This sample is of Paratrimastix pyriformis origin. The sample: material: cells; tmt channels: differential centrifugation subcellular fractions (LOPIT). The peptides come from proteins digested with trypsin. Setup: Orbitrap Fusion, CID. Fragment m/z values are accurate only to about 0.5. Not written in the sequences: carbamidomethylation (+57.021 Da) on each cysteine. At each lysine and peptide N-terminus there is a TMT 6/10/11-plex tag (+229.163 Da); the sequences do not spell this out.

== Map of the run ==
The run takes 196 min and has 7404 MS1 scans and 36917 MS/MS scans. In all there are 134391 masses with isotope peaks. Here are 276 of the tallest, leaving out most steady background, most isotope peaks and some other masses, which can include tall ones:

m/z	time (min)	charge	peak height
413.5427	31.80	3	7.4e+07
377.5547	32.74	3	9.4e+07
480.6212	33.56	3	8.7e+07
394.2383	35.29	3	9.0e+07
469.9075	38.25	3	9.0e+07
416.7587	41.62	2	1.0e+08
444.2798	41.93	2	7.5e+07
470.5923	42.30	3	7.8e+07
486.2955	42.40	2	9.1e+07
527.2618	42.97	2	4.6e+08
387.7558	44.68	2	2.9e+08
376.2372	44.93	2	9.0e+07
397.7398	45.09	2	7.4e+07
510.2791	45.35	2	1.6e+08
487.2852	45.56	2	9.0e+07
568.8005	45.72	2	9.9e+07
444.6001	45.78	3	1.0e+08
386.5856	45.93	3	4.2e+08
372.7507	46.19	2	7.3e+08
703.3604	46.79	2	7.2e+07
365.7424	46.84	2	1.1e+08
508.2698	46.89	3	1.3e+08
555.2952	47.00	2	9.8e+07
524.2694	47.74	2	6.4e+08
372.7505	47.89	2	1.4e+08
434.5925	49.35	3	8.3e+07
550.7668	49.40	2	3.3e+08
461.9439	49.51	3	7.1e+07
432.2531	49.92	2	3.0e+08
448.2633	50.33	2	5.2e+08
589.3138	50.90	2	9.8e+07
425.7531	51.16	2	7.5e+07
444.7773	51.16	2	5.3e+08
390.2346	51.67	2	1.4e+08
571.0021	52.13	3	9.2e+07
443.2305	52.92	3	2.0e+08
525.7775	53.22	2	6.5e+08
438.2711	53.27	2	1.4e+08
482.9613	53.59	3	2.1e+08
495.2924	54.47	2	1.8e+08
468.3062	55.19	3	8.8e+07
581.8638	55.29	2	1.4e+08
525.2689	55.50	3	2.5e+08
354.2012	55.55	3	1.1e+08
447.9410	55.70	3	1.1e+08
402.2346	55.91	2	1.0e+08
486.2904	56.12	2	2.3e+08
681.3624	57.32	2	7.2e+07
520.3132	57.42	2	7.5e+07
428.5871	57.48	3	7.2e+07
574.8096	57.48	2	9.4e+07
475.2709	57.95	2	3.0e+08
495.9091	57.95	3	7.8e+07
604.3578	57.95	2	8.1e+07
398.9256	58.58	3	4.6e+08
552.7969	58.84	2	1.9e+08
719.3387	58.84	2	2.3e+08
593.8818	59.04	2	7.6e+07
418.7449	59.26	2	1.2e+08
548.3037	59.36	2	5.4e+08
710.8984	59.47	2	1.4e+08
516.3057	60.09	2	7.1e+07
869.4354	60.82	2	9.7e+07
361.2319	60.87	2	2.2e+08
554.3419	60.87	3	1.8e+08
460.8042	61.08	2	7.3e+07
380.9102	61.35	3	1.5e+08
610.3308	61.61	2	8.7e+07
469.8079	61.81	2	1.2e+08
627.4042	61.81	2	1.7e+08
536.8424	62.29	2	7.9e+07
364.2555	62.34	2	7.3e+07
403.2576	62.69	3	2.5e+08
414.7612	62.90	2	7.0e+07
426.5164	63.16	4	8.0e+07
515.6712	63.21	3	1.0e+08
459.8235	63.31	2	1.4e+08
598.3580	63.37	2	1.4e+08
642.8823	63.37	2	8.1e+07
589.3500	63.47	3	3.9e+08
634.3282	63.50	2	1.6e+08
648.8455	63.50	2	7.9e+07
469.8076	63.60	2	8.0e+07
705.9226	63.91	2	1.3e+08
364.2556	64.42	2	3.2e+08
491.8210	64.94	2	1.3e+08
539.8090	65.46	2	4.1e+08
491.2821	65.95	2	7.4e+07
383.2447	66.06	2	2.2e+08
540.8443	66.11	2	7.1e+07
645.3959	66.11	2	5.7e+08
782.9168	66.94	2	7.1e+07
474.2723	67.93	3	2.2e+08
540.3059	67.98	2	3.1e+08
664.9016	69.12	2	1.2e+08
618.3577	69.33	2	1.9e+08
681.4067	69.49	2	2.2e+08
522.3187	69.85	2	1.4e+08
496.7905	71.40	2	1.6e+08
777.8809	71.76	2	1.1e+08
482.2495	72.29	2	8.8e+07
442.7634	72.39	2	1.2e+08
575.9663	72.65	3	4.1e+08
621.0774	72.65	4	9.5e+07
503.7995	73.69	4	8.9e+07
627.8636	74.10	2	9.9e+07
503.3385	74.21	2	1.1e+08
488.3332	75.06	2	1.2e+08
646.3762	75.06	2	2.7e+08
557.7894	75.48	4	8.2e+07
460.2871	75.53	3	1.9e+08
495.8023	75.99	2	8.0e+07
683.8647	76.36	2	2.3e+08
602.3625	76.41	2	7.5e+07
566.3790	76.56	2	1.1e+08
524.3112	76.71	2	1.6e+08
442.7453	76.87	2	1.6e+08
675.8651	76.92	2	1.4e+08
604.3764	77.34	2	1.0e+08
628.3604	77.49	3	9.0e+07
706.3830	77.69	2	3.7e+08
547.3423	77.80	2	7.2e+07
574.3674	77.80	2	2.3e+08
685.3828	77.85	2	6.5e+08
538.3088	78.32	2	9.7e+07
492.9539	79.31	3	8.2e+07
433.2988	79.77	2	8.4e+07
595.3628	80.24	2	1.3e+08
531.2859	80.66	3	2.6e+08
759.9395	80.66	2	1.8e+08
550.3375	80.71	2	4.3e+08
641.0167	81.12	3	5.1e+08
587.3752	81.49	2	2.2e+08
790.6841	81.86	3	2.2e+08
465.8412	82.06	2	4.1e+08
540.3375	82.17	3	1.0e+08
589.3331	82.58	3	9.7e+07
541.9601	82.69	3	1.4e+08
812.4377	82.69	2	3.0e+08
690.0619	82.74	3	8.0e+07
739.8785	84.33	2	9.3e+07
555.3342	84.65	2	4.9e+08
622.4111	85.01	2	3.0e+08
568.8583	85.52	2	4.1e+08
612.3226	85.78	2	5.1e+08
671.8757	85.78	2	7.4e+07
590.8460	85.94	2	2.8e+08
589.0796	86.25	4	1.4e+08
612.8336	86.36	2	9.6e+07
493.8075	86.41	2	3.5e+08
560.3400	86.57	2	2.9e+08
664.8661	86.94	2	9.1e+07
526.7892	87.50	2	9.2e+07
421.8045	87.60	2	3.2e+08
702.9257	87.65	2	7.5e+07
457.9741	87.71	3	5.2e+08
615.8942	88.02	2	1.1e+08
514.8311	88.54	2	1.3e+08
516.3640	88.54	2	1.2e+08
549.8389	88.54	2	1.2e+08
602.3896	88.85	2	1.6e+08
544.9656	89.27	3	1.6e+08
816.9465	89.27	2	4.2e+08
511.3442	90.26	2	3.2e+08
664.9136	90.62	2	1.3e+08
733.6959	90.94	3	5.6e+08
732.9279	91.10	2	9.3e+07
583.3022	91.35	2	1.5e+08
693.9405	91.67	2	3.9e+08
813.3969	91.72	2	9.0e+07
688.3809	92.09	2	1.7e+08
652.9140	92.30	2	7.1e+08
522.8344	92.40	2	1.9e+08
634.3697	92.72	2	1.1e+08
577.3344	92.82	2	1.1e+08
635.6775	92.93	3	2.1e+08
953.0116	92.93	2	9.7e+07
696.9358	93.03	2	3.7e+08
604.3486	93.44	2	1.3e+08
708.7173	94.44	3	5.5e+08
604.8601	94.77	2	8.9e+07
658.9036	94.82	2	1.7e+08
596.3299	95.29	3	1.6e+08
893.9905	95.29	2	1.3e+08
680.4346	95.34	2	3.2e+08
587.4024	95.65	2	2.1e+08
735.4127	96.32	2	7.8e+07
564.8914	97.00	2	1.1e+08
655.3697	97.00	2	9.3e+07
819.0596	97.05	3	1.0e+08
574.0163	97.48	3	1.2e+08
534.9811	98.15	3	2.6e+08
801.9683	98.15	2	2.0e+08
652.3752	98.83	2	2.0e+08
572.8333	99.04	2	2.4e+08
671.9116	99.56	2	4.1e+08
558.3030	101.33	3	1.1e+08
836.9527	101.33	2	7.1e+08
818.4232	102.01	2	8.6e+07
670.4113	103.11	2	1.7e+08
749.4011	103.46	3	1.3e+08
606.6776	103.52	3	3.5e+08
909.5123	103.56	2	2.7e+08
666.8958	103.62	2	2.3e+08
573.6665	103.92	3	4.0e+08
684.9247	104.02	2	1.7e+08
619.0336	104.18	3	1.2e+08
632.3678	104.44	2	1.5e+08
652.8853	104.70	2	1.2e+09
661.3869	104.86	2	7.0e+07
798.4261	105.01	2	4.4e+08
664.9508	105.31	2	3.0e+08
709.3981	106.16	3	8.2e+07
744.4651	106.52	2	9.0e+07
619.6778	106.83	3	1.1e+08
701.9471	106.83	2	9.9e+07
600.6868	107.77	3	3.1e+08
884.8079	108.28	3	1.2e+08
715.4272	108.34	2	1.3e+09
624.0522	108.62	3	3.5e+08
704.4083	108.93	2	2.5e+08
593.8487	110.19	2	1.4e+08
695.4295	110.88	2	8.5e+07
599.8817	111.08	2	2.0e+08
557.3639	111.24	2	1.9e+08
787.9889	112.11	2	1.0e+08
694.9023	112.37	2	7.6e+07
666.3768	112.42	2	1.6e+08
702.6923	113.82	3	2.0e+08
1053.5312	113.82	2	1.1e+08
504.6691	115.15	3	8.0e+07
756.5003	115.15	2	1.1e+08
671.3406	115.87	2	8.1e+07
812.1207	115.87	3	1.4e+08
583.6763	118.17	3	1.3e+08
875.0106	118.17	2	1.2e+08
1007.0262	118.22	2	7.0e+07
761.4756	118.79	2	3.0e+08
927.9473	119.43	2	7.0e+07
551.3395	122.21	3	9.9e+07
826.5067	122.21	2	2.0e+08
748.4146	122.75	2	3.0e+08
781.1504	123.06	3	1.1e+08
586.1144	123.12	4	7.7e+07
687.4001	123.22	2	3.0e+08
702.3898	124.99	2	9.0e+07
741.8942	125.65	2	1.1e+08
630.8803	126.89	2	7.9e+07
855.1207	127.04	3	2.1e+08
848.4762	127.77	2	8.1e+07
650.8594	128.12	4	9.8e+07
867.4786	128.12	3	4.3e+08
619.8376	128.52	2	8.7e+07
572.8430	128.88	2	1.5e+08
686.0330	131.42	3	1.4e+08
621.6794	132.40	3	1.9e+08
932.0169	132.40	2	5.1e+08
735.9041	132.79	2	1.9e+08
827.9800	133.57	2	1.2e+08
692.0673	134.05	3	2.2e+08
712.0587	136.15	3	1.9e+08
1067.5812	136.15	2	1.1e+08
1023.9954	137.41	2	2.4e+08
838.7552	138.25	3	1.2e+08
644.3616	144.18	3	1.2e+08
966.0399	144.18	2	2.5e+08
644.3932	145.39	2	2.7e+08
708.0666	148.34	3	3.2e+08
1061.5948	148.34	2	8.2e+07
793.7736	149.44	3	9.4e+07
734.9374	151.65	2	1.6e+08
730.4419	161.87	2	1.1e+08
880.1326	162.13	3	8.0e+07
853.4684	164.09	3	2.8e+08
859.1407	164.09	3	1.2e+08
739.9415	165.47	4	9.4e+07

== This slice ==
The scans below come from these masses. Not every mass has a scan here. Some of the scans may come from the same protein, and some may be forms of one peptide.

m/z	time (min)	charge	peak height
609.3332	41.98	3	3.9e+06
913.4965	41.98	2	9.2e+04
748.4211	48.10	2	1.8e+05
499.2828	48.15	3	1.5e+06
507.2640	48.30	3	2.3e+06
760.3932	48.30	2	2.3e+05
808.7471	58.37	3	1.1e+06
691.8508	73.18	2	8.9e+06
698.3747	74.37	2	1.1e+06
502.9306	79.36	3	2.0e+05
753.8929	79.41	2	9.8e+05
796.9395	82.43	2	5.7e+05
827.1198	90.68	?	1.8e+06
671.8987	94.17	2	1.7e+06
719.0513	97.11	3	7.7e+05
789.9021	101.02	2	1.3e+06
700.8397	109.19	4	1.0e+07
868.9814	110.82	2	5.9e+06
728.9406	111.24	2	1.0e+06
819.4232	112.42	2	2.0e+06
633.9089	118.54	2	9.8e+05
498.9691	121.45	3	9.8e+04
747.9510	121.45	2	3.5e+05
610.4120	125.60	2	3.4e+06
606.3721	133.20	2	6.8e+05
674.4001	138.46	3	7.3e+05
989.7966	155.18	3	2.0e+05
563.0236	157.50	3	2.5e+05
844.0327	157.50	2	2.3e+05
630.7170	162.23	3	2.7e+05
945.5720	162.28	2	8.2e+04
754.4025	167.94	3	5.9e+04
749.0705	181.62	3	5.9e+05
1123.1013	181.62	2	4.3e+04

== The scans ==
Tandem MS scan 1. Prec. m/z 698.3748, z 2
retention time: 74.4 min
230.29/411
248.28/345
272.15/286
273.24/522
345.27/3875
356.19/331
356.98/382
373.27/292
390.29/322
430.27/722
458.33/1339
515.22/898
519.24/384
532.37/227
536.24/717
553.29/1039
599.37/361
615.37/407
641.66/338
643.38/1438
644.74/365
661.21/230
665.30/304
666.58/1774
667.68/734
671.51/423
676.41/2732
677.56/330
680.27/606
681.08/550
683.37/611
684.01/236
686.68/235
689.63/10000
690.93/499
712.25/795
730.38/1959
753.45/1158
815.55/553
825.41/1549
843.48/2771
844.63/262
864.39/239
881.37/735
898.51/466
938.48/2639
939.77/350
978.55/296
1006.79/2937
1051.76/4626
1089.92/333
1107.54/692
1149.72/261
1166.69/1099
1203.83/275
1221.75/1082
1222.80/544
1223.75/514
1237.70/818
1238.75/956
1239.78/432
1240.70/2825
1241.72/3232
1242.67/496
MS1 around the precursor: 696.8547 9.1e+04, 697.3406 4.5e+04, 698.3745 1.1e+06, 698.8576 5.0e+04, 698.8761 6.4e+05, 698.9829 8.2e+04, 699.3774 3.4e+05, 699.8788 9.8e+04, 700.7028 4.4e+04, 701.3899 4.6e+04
Labelled peaks: 390.29 (y3), 553.29 (y4), 666.58 (y5), 753.45 (y6), 938.48 (y8), 1051.76 (y9), 345.27 (b1), 458.33 (b2), 515.22 (b3), 643.38 (b4), 730.38 (b5), 843.48 (b6), 1107.54 (b8), 1221.75 (b9), 272.15 (y2-NH3), 373.27 (y3-NH3), 536.24 (y4-NH3), 864.39 (y7-NH3), 825.41 (b6-H2O), 430.27 (a2), 615.37 (a4), 815.55 (a6), 978.55 (a7), 689.63 (p-H2O++), 667.68 (y5 isotope), 844.63 (b6 isotope), 1222.80 (b9 isotope)
Proposed peptide: DLGQSIYTNR (prob. 0.99)

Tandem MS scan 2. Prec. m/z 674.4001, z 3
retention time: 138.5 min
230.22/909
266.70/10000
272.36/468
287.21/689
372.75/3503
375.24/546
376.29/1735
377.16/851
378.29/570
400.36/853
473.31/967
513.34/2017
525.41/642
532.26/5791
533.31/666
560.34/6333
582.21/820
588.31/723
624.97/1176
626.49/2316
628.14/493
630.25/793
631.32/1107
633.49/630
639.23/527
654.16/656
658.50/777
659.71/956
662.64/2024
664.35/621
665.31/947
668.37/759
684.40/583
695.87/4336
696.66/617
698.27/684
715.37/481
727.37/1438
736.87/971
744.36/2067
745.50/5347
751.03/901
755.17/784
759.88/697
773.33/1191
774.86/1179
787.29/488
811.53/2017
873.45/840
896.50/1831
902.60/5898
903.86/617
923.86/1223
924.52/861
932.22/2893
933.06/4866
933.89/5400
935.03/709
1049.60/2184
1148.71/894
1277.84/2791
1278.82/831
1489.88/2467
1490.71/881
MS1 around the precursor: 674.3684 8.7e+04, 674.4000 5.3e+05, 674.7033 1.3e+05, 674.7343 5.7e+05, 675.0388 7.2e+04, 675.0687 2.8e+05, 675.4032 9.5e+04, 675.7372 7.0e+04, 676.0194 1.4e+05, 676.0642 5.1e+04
Labelled peaks: 532.26 (y2), 266.70 (y2++), 744.36 (y4), 372.75 (y4++), 873.45 (y5), 560.34 (y7++), 624.97 (y8++), 698.27 (y9++), 755.17 (y10++), 811.53 (y11++), 287.21 (b1), 400.36 (b2), 513.34 (b3), 626.49 (b4), 773.33 (b5), 902.60 (b6), 1049.60 (b7), 525.41 (b7++), 1148.71 (b8), 1277.84 (b9), 639.23 (b9++), 1489.88 (b11), 745.50 (b11++), 923.86 (b12++), 727.37 (y4-NH3), 533.31 (y2 isotope), 1278.82 (b9 isotope), 1490.71 (b11 isotope)
Proposed peptide: GILLFEFVEPDKR (prob. 0.99)

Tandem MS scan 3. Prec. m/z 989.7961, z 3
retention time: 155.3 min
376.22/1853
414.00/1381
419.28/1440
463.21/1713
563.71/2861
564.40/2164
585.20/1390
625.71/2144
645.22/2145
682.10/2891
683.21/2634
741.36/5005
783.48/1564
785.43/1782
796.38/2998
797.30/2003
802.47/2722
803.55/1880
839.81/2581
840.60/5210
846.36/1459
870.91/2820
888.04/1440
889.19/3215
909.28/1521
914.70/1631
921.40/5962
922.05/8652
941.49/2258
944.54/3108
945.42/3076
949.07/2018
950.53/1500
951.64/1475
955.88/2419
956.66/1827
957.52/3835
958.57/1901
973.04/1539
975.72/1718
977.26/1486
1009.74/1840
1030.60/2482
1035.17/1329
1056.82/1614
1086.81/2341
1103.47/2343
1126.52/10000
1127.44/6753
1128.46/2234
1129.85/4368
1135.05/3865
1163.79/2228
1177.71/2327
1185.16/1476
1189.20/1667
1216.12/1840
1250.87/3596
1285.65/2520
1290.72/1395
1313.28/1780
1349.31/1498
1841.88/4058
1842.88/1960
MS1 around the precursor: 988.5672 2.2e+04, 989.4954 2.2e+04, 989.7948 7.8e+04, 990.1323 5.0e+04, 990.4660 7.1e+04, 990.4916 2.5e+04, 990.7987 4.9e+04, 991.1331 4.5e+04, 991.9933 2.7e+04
Labelled peaks: 741.36 (y7), 1126.52 (y11), 563.71 (y11++), 645.22 (y12++), 846.36 (b6), 1103.47 (b9), 783.48 (b13++), 839.81 (b14++), 1841.88 (b15), 921.40 (b15++), 1313.28 (b23++), 957.52 (b7-H2O), 958.57 (b7-H2O isotope), 1127.44 (y11 isotope), 1842.88 (b15 isotope)
Proposed peptide: EDMLGAEGAFLSDLYPAGCPDDAAPR (prob. 0.90)

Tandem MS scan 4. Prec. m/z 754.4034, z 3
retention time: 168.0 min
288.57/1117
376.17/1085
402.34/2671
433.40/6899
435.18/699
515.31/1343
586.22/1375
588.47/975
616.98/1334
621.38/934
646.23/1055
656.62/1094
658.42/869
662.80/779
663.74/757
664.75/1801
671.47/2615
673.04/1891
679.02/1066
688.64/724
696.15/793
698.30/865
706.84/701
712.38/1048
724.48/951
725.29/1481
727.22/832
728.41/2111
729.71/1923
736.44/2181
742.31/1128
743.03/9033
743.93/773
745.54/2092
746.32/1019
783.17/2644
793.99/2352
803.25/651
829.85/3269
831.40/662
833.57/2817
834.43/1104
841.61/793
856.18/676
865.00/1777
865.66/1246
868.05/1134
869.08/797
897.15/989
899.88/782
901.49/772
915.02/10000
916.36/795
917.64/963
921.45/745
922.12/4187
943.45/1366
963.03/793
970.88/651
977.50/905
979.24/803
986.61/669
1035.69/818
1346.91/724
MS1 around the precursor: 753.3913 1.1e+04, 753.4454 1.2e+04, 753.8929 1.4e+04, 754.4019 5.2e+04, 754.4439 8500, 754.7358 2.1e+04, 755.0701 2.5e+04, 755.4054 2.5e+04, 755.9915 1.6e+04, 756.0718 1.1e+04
Labelled peaks: 376.17 (y1), 433.40 (y2), 402.34 (y5++), 515.31 (y7++), 646.23 (b3), 616.98 (b8++), 915.02 (b13++), 943.45 (b14++), 725.29 (b4-H2O)
Proposed peptide: DWDPNLM(+15.99)DIIEQLGK (prob. 0.98)

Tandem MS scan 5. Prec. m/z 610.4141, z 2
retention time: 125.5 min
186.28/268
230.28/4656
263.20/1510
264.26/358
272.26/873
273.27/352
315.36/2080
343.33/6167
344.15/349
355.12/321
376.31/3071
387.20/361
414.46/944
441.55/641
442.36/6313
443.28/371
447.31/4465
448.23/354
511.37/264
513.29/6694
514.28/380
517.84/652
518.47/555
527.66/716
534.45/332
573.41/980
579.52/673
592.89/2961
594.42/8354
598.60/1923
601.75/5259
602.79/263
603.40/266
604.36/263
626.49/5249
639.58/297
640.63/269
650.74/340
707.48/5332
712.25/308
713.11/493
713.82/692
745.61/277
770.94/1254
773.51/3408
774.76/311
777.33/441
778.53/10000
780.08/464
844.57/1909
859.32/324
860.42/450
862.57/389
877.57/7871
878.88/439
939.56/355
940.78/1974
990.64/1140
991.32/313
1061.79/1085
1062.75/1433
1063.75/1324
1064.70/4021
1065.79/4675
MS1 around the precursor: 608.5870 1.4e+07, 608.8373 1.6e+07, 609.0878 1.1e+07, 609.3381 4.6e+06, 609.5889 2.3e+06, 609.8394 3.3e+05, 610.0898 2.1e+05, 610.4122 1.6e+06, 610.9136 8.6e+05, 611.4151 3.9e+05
Labelled peaks: 376.31 (y1), 447.31 (y2), 594.42 (y3), 707.48 (y4), 778.53 (y5), 877.57 (y6), 343.33 (b1), 442.36 (b2), 513.29 (b3), 626.49 (b4), 773.51 (b5), 844.57 (b6), 315.36 (a1), 414.46 (a2), 745.61 (a5), 601.75 (p-H2O++), 443.28 (b2 isotope), 448.23 (y2 isotope), 514.28 (b3 isotope)
Proposed peptide: LVALFAK (prob. 0.99)

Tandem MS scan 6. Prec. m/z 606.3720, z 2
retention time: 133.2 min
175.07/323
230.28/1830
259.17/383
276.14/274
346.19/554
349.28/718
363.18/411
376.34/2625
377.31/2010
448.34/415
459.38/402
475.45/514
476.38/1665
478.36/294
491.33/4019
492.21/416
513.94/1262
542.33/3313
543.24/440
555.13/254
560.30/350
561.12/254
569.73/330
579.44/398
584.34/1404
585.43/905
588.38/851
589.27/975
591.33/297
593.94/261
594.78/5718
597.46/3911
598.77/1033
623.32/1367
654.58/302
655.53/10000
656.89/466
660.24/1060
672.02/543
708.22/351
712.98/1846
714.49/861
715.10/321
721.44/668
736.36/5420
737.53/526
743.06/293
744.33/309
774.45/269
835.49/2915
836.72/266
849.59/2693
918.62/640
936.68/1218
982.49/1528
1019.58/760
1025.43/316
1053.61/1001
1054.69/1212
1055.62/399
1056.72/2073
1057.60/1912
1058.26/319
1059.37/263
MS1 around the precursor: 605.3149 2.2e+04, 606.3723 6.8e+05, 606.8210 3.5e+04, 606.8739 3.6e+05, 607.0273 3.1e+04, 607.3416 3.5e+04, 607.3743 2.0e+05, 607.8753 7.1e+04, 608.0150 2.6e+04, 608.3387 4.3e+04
Labelled peaks: 175.07 (y1), 276.14 (y2), 363.18 (y3), 589.27 (y5), 736.36 (y6), 835.49 (y7), 623.32 (b3), 849.59 (b5), 936.68 (b6), 259.17 (y2-NH3), 346.19 (y3-NH3), 918.62 (b6-H2O), 1019.58 (b7-H2O), 349.28 (a1), 448.34 (a2), 476.38 (b2 or y4), 597.46 (p-H2O++), 737.53 (y6 isotope)
Proposed peptide: FVFLLSTR (prob. 0.99)

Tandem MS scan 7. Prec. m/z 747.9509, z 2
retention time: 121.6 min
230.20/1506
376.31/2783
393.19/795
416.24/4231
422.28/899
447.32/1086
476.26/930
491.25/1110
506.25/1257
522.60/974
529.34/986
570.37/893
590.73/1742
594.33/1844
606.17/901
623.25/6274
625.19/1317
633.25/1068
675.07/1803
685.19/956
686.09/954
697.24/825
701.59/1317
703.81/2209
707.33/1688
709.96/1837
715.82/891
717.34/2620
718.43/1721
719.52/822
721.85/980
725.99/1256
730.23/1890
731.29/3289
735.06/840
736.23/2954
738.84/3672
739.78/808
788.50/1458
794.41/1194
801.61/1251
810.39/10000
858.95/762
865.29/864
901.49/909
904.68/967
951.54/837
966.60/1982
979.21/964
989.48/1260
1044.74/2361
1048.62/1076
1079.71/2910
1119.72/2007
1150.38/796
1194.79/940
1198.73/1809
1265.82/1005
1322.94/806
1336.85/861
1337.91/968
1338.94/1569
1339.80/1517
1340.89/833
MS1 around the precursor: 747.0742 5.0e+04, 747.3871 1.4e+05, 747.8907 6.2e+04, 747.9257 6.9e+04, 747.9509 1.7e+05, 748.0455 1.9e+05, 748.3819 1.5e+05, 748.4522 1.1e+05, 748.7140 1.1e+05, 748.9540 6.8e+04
Labelled peaks: 376.31 (y1), 447.32 (y2), 594.33 (y3), 794.41 (y5), 966.60 (y7), 1079.71 (y8), 1194.79 (y9), 416.24 (b2), 529.34 (b3), 788.50 (b6), 901.49 (b7), 1048.62 (b8), 1119.72 (b9), 738.84 (p-H2O++)
Proposed peptide: ADITASLFAK (prob. 0.99)

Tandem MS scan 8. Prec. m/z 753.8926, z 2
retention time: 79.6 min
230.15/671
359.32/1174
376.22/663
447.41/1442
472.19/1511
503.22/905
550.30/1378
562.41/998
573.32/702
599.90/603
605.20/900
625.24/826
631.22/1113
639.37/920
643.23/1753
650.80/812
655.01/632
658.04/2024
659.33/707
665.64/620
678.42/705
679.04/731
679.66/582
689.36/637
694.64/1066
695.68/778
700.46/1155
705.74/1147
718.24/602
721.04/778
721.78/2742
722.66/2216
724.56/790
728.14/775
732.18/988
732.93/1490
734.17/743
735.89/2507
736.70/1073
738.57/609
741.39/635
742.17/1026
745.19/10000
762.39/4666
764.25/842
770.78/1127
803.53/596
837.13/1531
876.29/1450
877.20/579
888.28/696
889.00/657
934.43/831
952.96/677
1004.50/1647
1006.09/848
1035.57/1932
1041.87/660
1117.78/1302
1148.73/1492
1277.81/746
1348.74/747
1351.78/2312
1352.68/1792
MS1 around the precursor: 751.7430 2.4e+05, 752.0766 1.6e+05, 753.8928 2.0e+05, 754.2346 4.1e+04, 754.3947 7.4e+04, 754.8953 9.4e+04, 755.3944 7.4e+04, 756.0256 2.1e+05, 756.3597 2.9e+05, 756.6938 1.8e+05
Labelled peaks: 503.22 (y4), 631.22 (y5), 762.39 (y6), 934.43 (y8), 1035.57 (y9), 1148.73 (y10), 359.32 (b1), 472.19 (b2), 573.32 (b3), 876.29 (b6), 1004.50 (b7), 1117.78 (b8), 745.19 (p-H2O++), 877.20 (b6 isotope)
Proposed peptide: ELTGDMQLSQR (prob. 0.99)

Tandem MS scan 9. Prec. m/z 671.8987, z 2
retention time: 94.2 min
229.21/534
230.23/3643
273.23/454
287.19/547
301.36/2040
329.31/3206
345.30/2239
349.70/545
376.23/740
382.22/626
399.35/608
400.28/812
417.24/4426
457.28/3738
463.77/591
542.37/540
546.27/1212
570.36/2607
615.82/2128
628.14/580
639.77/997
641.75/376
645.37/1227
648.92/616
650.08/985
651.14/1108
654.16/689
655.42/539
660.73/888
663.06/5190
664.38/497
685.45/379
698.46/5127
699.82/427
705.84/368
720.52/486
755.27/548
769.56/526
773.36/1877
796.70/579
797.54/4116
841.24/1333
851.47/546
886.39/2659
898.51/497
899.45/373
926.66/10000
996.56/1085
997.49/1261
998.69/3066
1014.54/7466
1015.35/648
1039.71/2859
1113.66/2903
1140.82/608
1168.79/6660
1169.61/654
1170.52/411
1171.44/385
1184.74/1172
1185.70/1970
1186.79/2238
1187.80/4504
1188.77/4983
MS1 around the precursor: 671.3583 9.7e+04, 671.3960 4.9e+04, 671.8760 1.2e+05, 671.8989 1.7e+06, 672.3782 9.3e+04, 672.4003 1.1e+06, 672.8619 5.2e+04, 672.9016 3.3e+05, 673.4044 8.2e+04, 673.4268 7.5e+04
Labelled peaks: 417.24 (y3), 546.27 (y4), 645.37 (y5), 773.36 (y6), 886.39 (y7), 1014.54 (y8), 329.31 (b1), 457.28 (b2), 570.36 (b3), 698.46 (b4), 797.54 (b5), 926.66 (b6), 1039.71 (b7), 1168.79 (b8), 287.19 (y2-NH3), 400.28 (y3-NH3), 996.56 (y8-H2O), 997.49 (y8-NH3), 301.36 (a1), 542.37 (a3), 769.56 (a5), 898.51 (a6), 663.06 (p-H2O++), 1015.35 (y8 isotope), 1169.61 (b8 isotope)
Proposed peptide: VQLQVELER (prob. 0.99)

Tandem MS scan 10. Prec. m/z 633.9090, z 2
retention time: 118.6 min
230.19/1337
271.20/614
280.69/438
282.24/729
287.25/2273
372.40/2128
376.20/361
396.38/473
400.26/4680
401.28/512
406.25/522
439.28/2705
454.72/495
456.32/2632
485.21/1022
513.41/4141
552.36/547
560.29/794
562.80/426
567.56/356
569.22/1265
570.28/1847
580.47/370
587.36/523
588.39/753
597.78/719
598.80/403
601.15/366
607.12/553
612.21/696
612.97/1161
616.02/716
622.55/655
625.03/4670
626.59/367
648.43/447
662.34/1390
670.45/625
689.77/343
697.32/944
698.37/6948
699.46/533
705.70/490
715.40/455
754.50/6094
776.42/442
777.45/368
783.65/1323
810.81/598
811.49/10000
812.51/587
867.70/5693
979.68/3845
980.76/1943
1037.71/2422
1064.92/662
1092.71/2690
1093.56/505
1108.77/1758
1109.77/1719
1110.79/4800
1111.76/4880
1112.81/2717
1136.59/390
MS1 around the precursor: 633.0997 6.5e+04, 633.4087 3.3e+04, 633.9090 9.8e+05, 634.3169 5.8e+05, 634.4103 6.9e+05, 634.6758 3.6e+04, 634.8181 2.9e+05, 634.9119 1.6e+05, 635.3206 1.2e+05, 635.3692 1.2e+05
Labelled peaks: 456.32 (y4), 697.32 (y6), 754.50 (y7), 867.70 (y8), 287.25 (b1), 400.26 (b2), 513.41 (b3), 570.28 (b4), 698.37 (b5), 811.49 (b6), 979.68 (b8), 1092.71 (b9), 271.20 (y2-NH3), 439.28 (y4-NH3), 372.40 (a2), 670.45 (a5), 625.03 (p-H2O++), 401.28 (b2 isotope), 699.46 (b5 isotope), 812.51 (b6 isotope), 1093.56 (b9 isotope)
Proposed peptide: GLLGQLPALR (prob. 0.99)

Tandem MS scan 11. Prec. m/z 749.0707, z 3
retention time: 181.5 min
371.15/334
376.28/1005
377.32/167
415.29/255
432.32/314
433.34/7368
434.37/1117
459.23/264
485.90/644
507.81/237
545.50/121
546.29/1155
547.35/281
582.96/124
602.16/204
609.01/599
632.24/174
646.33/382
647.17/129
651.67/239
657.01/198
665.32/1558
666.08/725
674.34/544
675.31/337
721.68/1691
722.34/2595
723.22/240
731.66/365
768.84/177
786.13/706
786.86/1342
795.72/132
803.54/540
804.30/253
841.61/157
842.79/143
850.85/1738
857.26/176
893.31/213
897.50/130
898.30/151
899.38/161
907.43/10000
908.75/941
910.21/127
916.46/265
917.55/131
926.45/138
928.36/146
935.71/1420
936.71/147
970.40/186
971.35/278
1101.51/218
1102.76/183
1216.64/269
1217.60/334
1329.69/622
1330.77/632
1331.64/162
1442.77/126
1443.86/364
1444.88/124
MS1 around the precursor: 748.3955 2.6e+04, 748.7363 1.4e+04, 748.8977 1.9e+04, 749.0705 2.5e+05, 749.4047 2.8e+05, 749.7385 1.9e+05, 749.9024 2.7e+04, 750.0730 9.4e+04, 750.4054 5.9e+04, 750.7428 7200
Against scan 4, this peptide measures about 16.00 Da lighter. The peaks in common include scan 4's b3, y1 and y2. Moved by the same mass, divided by the ion's charge: that scan's b8++ to 609.01, b13++ to 907.43, b14++ to 935.71.
Labelled peaks: 376.28 (y1), 433.34 (y2), 546.29 (y3), 674.34 (y4), 803.54 (y5), 916.46 (y6), 646.33 (b3), 1101.51 (b7), 1216.64 (b8), 609.01 (b8++), 1329.69 (b9), 665.32 (b9++), 1442.77 (b10), 722.34 (b10++), 786.86 (b11++), 850.85 (b12++), 907.43 (b13++), 935.71 (b14++), 415.29 (y2-H2O), 377.32 (y1 isotope), 434.37 (y2 isotope), 547.35 (y3 isotope), 647.17 (b3 isotope), 917.55 (y6 isotope), 1330.77 (b9 isotope)
Proposed peptide: DWDPNLMDIIEQLGK (prob. 0.99)

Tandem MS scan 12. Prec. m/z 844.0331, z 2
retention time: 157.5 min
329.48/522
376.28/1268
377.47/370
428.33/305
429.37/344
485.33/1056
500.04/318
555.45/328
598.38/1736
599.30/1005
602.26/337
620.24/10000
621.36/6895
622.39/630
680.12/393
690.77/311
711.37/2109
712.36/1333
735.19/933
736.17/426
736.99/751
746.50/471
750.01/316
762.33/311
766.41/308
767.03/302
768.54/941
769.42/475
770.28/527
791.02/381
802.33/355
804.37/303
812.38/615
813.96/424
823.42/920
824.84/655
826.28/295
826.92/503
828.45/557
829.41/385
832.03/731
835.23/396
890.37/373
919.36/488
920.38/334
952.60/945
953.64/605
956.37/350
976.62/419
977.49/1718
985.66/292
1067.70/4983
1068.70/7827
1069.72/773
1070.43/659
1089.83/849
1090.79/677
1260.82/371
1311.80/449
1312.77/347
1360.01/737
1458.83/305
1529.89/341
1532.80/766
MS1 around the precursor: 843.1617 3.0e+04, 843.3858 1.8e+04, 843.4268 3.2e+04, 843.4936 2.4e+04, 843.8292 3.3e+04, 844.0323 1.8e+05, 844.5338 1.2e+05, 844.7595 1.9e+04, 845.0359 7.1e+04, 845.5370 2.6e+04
Labelled peaks: 376.28 (y1), 620.24 (y3), 976.62 (y7), 1089.83 (y8), 428.33 (b2), 485.33 (b3), 598.38 (b4), 711.37 (b5), 768.54 (b6), 952.60 (b8), 1067.70 (b9), 1311.80 (b11), 377.47 (y1 isotope), 769.42 (b6 isotope), 953.64 (b8 isotope), 1090.79 (y8 isotope), 1312.77 (b11 isotope)
Proposed peptide: VVGILGAIDPFK (prob. 0.99)

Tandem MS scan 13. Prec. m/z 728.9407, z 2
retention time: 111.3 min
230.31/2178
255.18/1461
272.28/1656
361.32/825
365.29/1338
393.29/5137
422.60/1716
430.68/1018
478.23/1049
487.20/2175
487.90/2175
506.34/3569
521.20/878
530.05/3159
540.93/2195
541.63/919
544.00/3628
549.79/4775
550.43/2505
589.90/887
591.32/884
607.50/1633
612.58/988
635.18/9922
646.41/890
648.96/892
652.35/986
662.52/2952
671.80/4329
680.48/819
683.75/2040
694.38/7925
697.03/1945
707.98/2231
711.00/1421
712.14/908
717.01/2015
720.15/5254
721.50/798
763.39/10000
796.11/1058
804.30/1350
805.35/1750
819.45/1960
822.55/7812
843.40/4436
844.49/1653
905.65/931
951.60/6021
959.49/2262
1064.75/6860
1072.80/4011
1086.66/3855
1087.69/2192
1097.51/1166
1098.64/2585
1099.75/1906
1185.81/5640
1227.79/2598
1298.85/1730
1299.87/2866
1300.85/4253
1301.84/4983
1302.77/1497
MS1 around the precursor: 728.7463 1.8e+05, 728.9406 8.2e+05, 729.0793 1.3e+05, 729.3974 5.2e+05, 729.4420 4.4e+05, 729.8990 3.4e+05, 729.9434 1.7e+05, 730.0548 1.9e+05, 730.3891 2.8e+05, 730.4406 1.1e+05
Labelled peaks: 272.28 (y2), 694.38 (y6), 822.55 (y7), 951.60 (y8), 1064.75 (y9), 393.29 (b1), 506.34 (b2), 635.18 (b3), 763.39 (b4), 959.49 (b6), 1072.80 (b7), 1185.81 (b8), 255.18 (y2-NH3), 365.29 (a1), 478.23 (a2), 607.50 (a3), 720.15 (p-H2O++)
Proposed peptide: YLEQPVLLPR (prob. 0.99)

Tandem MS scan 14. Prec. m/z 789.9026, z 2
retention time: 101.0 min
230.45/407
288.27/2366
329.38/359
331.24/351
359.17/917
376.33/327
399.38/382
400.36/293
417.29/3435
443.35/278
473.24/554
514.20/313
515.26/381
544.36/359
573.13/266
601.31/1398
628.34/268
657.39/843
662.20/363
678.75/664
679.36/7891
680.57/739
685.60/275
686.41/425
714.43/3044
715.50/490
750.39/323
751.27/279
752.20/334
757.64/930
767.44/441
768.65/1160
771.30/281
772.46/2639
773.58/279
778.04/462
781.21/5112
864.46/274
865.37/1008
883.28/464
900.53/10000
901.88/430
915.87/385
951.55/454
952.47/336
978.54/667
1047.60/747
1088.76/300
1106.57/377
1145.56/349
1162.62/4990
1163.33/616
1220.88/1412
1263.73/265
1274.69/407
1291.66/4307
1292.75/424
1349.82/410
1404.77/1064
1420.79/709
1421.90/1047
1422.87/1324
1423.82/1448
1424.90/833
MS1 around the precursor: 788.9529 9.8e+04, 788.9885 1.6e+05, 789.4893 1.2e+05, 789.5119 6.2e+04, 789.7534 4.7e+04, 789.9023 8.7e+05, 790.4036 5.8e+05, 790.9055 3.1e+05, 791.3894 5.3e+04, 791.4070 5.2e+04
Labelled peaks: 288.27 (y2), 417.29 (y3), 679.36 (y5), 865.37 (y7), 978.54 (y8), 1106.57 (y9), 359.17 (b1), 473.24 (b2), 601.31 (b3), 714.43 (b4), 900.53 (b6), 1047.60 (b7), 1162.62 (b8), 1291.66 (b9), 1404.77 (b10), 399.38 (y3-H2O), 515.26 (y4-NH3), 767.44 (b5-H2O), 1145.56 (b8-NH3), 1274.69 (b9-NH3), 331.24 (a1), 686.41 (a4), 1263.73 (a9), 781.21 (p-H2O++), 715.50 (b4 isotope), 1292.75 (b9 isotope)
Proposed peptide: ENQLADFDELR (prob. 0.99)

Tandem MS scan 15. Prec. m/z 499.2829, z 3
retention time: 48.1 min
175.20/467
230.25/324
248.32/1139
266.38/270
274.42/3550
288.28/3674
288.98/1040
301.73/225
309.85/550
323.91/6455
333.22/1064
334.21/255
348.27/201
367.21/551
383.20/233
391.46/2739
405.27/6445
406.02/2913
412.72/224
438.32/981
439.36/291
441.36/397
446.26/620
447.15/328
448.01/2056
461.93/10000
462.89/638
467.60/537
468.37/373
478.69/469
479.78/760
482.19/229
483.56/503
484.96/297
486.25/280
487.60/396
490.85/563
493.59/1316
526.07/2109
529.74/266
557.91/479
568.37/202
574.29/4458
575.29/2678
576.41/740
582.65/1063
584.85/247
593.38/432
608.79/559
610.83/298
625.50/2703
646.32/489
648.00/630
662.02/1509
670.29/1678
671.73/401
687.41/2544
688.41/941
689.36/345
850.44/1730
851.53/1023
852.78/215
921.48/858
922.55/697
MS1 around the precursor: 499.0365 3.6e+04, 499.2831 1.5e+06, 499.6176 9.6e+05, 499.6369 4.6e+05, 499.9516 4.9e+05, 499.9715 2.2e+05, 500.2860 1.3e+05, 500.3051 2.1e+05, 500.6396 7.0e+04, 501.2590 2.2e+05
Labelled peaks: 175.20 (y1), 333.22 (y3), 446.26 (y4), 574.29 (y6), 687.41 (y7), 850.44 (y8), 921.48 (y9), 529.74 (y10++), 367.21 (b1), 438.32 (b2), 646.32 (b4), 323.91 (b4++), 405.27 (b5++), 461.93 (b6++), 526.07 (b8++), 582.65 (b9++), 610.83 (b10++), 486.25 (y5-NH3), 493.59 (p-H2O+++), 439.36 (b2 isotope), 688.41 (y7 isotope), 851.53 (y8 isotope)
Proposed peptide: HAHAYLAGLGTR (prob. 0.99)

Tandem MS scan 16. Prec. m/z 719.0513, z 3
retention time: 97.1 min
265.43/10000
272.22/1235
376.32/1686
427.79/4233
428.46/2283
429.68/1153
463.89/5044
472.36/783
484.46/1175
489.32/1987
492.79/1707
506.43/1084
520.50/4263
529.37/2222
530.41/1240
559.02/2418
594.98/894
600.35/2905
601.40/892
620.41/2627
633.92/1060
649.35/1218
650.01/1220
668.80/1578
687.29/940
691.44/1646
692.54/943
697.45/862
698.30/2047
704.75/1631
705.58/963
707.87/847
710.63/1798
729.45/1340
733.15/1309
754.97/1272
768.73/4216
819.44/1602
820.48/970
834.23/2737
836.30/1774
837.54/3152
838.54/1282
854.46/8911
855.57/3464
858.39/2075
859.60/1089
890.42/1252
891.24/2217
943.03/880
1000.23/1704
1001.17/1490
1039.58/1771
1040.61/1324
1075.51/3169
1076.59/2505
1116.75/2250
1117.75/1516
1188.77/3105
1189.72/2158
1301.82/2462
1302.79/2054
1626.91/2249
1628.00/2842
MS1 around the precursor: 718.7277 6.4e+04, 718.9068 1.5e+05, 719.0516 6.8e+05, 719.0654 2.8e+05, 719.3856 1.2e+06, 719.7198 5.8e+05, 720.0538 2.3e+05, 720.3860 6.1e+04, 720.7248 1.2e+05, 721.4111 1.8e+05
Labelled peaks: 272.22 (y2), 428.46 (y3), 529.37 (y4), 265.43 (y4++), 854.46 (y7), 427.79 (y7++), 484.46 (y8++), 649.35 (y11++), 472.36 (b2), 600.35 (b3), 729.45 (b4), 858.39 (b5), 1075.51 (b7), 1188.77 (b8), 594.98 (b8++), 1301.82 (b9), 1626.91 (b12), 837.54 (y7-NH3), 601.40 (b3 isotope), 838.54 (y7-NH3 isotope), 855.57 (y7 isotope), 1076.59 (b7 isotope), 1189.72 (b8 isotope), 1302.79 (b9 isotope)
Proposed peptide: ELQEECGLIPIDTRPR (prob. 0.99)

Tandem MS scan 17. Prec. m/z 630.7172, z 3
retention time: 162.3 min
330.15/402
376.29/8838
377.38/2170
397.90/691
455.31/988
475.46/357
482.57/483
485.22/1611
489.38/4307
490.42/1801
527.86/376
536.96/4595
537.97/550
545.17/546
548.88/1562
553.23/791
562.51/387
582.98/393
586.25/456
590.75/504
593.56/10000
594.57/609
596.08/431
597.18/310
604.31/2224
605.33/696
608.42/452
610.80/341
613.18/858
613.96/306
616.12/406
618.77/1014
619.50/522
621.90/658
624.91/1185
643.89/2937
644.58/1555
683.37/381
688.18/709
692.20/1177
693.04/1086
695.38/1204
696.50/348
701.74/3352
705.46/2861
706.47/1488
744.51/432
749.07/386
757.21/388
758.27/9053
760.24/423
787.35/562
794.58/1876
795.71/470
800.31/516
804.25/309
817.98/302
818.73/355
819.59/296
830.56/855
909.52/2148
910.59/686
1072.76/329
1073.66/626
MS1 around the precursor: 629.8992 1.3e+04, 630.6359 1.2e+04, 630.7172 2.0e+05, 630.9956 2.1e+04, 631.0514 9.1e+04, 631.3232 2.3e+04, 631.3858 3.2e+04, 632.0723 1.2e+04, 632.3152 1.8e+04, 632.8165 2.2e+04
Labelled peaks: 376.29 (y1), 489.38 (y2), 604.31 (y3), 705.46 (y4), 548.88 (y7++), 485.22 (b3), 695.38 (b5), 794.58 (b6), 397.90 (b6++), 909.52 (b7), 455.31 (b7++), 1072.76 (b8), 536.96 (b8++), 593.56 (b9++), 643.89 (b10++), 701.74 (b11++), 758.27 (b12++), 624.91 (p-H2O+++), 377.38 (y1 isotope), 490.42 (y2 isotope), 605.33 (y3 isotope), 696.50 (b5 isotope), 706.47 (y4 isotope), 910.59 (b7 isotope)
Proposed peptide: AALPIVDYLTDLK (prob. 0.99)

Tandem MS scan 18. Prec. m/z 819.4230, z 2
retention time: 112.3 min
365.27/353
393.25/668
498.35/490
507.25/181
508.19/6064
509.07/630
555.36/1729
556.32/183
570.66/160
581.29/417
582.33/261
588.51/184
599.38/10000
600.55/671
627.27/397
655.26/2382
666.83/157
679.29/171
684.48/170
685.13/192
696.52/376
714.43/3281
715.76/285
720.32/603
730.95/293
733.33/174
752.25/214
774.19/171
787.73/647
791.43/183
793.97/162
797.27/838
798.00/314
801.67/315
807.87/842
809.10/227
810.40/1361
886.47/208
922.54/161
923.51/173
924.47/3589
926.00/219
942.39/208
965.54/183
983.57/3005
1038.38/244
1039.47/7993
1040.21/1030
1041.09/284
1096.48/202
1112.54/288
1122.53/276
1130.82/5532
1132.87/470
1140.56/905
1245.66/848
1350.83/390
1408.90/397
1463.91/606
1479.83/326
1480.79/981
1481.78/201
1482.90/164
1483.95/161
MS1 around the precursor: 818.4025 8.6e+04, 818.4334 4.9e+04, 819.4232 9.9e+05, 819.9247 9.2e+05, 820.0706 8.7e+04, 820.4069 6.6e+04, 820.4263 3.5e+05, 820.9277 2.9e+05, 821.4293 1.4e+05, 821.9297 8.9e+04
Labelled peaks: 886.47 (y8), 983.57 (y9), 1130.82 (y10), 508.19 (b2), 655.26 (b3), 752.25 (b4), 1350.83 (b10), 1463.91 (b11), 1112.54 (y10-H2O), 627.27 (a3), 810.40 (p-H2O++), 509.07 (b2 isotope)
Proposed peptide: DYFPGVTDPELR (prob. 0.35); alternatively YDFPGVTDPELR (prob. 0.10)
Two adjacent residues could be the other way round.

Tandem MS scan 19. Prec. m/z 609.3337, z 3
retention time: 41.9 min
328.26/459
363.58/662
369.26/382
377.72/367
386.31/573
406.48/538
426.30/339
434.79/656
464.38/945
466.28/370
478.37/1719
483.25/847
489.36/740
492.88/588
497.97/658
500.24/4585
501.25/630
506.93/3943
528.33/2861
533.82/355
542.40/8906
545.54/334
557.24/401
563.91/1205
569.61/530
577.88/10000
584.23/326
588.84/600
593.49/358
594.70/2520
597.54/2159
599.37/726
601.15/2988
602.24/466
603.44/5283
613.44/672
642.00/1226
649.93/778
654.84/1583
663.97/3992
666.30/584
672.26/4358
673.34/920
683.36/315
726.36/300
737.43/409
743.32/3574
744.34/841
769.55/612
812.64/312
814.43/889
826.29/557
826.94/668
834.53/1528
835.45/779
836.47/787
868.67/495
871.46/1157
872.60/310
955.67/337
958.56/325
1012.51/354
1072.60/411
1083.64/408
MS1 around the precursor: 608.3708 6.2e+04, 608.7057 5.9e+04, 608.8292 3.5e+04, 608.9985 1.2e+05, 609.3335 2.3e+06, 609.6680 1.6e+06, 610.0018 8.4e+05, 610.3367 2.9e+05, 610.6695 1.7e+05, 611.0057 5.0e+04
Labelled peaks: 500.24 (y4), 601.15 (y5), 672.26 (y6), 743.32 (y7), 814.43 (y8), 871.46 (y9), 958.56 (y10), 1072.60 (y12), 386.31 (b1), 483.25 (b2), 683.36 (b4), 377.72 (b5++), 478.37 (b8++), 1012.51 (b9), 506.93 (b9++), 1083.64 (b10), 577.88 (b11++), 613.44 (b12++), 663.97 (b13++), 769.55 (b15++), 584.23 (y5-NH3), 466.28 (b2-NH3), 737.43 (b5-NH3), 654.84 (b13-H2O++), 542.40 (b10++ or a3), 603.44 (p-H2O+++), 501.25 (y4 isotope), 602.24 (y5 isotope), 673.34 (y6 isotope), 744.34 (y7 isotope), 872.60 (y9 isotope)
Proposed peptide: RPSIAGGSGAAATPNNR (prob. 0.99)

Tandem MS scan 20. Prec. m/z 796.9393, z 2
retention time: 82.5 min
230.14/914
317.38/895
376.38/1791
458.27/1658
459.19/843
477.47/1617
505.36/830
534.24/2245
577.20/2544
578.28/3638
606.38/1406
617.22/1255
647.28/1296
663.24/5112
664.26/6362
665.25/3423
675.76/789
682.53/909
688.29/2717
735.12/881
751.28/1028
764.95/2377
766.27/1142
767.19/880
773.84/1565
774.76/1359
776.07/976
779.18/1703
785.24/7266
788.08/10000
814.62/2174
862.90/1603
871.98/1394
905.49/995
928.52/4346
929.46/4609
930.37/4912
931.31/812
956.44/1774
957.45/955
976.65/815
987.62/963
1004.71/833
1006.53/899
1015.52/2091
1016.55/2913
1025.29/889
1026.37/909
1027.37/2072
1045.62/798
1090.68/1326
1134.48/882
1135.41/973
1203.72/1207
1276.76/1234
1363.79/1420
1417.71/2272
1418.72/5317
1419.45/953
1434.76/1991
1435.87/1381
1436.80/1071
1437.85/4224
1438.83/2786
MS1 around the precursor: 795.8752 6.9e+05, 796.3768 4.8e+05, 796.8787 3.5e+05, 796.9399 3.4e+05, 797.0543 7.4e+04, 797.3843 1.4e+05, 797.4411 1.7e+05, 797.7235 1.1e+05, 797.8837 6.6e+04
Labelled peaks: 376.38 (y1), 505.36 (y2), 606.38 (y3), 905.49 (y6), 976.65 (y7), 1090.68 (y8), 1203.72 (y9), 617.22 (b3), 688.29 (b4), 987.62 (b7), 788.08 (p-H2O++)
Proposed peptide: CLNALGETEK (prob. 0.90)

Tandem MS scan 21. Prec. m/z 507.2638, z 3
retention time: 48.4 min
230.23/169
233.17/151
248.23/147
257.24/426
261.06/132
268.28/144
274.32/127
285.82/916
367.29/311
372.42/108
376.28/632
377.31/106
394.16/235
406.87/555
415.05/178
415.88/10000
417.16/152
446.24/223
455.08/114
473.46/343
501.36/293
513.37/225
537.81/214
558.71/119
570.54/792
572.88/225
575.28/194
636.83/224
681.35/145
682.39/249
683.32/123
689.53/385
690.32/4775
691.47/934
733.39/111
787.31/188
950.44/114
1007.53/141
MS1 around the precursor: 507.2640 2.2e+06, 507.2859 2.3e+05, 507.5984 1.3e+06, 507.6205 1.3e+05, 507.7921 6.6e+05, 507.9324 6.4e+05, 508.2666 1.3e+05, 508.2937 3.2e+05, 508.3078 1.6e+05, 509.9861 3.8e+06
Labelled peaks: 376.28 (y1), 513.37 (y2), 257.24 (y2++), 570.54 (y3), 285.82 (y3++), 733.39 (y4), 367.29 (y4++), 415.88 (y5++), 473.46 (y6++), 537.81 (y7++), 446.24 (b2), 690.32 (b4), 394.16 (b5++), 950.44 (b6), 572.88 (b8++), 406.87 (y5-H2O++), 501.36 (p-H2O+++), 377.31 (y1 isotope), 691.47 (b4 isotope)
Proposed peptide: TDEDPYGHK (prob. 0.99)

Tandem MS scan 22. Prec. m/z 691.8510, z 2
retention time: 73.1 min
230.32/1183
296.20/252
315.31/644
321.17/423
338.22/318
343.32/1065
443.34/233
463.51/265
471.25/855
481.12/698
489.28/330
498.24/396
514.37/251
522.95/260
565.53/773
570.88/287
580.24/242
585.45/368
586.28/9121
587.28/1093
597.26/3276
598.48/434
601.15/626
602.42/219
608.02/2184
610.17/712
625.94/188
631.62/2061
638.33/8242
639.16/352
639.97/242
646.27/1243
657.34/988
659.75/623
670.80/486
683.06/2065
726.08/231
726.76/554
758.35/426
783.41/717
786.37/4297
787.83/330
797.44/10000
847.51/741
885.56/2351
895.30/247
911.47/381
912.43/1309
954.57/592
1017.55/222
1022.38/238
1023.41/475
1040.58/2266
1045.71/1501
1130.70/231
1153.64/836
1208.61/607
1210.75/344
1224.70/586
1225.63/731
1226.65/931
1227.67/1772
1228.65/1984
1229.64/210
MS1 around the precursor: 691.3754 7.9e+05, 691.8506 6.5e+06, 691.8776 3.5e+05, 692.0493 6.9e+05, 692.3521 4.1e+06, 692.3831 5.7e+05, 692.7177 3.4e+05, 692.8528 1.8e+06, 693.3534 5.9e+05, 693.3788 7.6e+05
Labelled peaks: 338.22 (y2), 498.24 (y3), 597.26 (y4), 797.44 (y6), 912.43 (y7), 1040.58 (y8), 343.32 (b1), 471.25 (b2), 586.28 (b3), 657.34 (b4), 786.37 (b5), 885.56 (b6), 1045.71 (b7), 1208.61 (b8), 321.17 (y2-NH3), 580.24 (y4-NH3), 1022.38 (y8-H2O), 1023.41 (y8-NH3), 315.31 (a1), 443.34 (a2), 1017.55 (a7), 683.06 (p-H2O++), 587.28 (b3 isotope)
Proposed peptide: LQDAEVCYR (prob. 0.99)

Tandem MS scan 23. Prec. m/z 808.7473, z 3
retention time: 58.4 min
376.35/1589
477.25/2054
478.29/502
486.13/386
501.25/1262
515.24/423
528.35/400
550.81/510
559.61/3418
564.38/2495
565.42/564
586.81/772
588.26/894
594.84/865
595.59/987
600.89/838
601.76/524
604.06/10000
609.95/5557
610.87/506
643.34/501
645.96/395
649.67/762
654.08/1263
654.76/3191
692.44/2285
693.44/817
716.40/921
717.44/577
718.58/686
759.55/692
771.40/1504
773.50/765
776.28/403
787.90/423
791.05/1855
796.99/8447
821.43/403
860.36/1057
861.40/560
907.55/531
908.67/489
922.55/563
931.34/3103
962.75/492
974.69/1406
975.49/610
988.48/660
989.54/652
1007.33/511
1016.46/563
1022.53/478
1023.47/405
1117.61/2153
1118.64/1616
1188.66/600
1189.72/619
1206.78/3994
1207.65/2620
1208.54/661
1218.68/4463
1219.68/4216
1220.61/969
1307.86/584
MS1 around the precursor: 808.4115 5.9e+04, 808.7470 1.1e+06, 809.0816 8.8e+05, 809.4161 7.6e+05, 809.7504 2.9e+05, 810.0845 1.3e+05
Labelled peaks: 376.35 (y1), 477.25 (y2), 564.38 (y3), 692.44 (y4), 907.55 (y6), 1022.53 (y7), 1206.78 (y9), 604.06 (y9++), 654.76 (y10++), 501.25 (b3), 588.26 (b4), 716.40 (b5), 773.50 (b6), 860.36 (b7), 988.48 (b8), 1117.61 (b9), 559.61 (b9++), 1218.68 (b10), 609.95 (b10++), 759.55 (b13++), 931.34 (b16++), 974.69 (b17++), 1188.66 (y9-H2O), 594.84 (y9-H2O++), 600.89 (b10-H2O++), 478.29 (y2 isotope), 565.42 (y3 isotope), 693.44 (y4 isotope), 861.40 (b7 isotope), 1118.64 (b9 isotope), 1207.65 (y9 isotope), 1219.68 (b10 isotope)
Proposed peptide: ASISQGSQETPSDSQQSTK (prob. 0.99)

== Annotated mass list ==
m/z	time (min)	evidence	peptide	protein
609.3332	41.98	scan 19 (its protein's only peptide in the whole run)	RPSIAGGSGAAATPNNR	Root hair defective 3 GTP-binding protein (RHD3) (A0ABQ8UCS2) (rests on one peptide)
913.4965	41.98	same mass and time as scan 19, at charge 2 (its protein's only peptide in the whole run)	RPSIAGGSGAAATPNNR	Root hair defective 3 GTP-binding protein (RHD3) (A0ABQ8UCS2) (rests on one peptide)
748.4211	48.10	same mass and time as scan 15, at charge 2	HAHAYLAGLGTR	N-terminal acetyltransferase A complex auxiliary subunit NAA15 (A0ABQ8UAQ7)
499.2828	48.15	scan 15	HAHAYLAGLGTR	N-terminal acetyltransferase A complex auxiliary subunit NAA15 (A0ABQ8UAQ7)
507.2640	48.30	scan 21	TDEDPYGHK	N-terminal acetyltransferase A complex auxiliary subunit NAA15 (A0ABQ8UAQ7)
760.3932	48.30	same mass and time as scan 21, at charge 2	TDEDPYGHK	N-terminal acetyltransferase A complex auxiliary subunit NAA15 (A0ABQ8UAQ7)
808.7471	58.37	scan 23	ASISQGSQETPSDSQQSTK	ISWI chromatin-remodeling complex ATPase CHR17 (A0ABQ8UHC0)
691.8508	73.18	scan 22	LQDAEVCYR	N-terminal acetyltransferase A complex auxiliary subunit NAA15 (A0ABQ8UAQ7)
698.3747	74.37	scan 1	DLGQSIYTNR	N-terminal acetyltransferase A complex auxiliary subunit NAA15 (A0ABQ8UAQ7)
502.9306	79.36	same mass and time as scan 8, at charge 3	ELTGDMQLSQR	DExH-box ATP-dependent RNA helicase DExH14 (A0ABQ8UVX9)
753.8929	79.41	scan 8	ELTGDMQLSQR	DExH-box ATP-dependent RNA helicase DExH14 (A0ABQ8UVX9)
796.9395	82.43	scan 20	CLNALGETEK	Serine/threonine-protein kinase TOR (A0ABQ8USE4)
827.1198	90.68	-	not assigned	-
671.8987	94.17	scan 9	VQLQVELER	N-terminal acetyltransferase A complex auxiliary subunit NAA15 (A0ABQ8UAQ7)
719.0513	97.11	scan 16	ELQEECGLIPIDTRPR	Oxidized purine nucleoside triphosphate hydrolase (A0ABQ8USN7)
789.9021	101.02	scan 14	ENQLADFDELR	Tubulin tyrosine ligase-related (A0ABQ8UQ86)
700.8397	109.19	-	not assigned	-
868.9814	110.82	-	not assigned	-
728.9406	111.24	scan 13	YLEQPVLLPR	Tubulin tyrosine ligase-related (A0ABQ8UQ86)
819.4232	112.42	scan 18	DYFPGVTDPELR (only a guess)	Tubulin tyrosine ligase-related (A0ABQ8UQ86), if the peptide is right
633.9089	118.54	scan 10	GLLGQLPALR	Tubulin tyrosine ligase-related (A0ABQ8UQ86)
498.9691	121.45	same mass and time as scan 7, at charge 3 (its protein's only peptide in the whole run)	ADITASLFAK	Pantothenate kinase 2 (A0ABQ8UMB0) (rests on one peptide)
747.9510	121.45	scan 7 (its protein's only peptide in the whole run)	ADITASLFAK	Pantothenate kinase 2 (A0ABQ8UMB0) (rests on one peptide)
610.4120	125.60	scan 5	LVALFAK	N-terminal acetyltransferase A complex auxiliary subunit NAA15 (A0ABQ8UAQ7)
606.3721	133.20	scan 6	FVFLLSTR	ISWI chromatin-remodeling complex ATPase CHR17 (A0ABQ8UHC0)
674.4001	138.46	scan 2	GILLFEFVEPDKR	Oxidized purine nucleoside triphosphate hydrolase (A0ABQ8USN7)
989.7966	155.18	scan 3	EDMLGAEGAFLSDLYPAGCPDDAAPR	Tubulin tyrosine ligase-related (A0ABQ8UQ86)
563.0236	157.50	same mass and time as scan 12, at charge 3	VVGILGAIDPFK	Serine/threonine-protein kinase TOR (A0ABQ8USE4)
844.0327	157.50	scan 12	VVGILGAIDPFK	Serine/threonine-protein kinase TOR (A0ABQ8USE4)
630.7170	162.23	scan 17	AALPIVDYLTDLK	DExH-box ATP-dependent RNA helicase DExH14 (A0ABQ8UVX9)
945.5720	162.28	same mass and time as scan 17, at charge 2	AALPIVDYLTDLK	DExH-box ATP-dependent RNA helicase DExH14 (A0ABQ8UVX9)
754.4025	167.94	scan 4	DWDPNLM(+15.99)DIIEQLGK	non-specific serine/threonine protein kinase (A0ABQ8UVB0)
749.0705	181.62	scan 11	DWDPNLMDIIEQLGK	non-specific serine/threonine protein kinase (A0ABQ8UVB0)
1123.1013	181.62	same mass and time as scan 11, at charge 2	DWDPNLMDIIEQLGK	non-specific serine/threonine protein kinase (A0ABQ8UVB0)

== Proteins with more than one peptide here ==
- Scans 1, 5, 9, 15, 21 and 22: 6 peptides of N-terminal acetyltransferase A complex auxiliary subunit NAA15 (PAPYR_9584, A0ABQ8UAQ7). These scans cover residues 207-215, 250-258, 481-487, 560-569, 709-717 and 872-883 of its 982 residues.
- Scans 2 and 16: 2 peptides of Oxidized purine nucleoside triphosphate hydrolase (PAPYR_1324, A0ABQ8USN7). These scans cover residues 56-84 of its 214 residues.
- Scans 3, 10, 13 and 14: 4 peptides of Tubulin tyrosine ligase-related (PAPYR_2373, A0ABQ8UQ86). These scans cover residues 147-167, 231-256 and 850-859 of its 1176 residues. Scan 18 may belong here too.
- Scans 6 and 23: 2 peptides of ISWI chromatin-remodeling complex ATPase CHR17 (PAPYR_5612, A0ABQ8UHC0). These scans cover residues 58-76 and 538-545 of its 1592 residues.
- Scans 8 and 17: 2 peptides of DExH-box ATP-dependent RNA helicase DExH14 (PAPYR_865, A0ABQ8UVX9). These scans cover residues 577-587 and 1894-1906 of its 2067 residues.
- Scans 12 and 20: 2 peptides of Serine/threonine-protein kinase TOR (PAPYR_2437, A0ABQ8USE4). These scans cover residues 945-956 and 1584-1593 of its 2046 residues.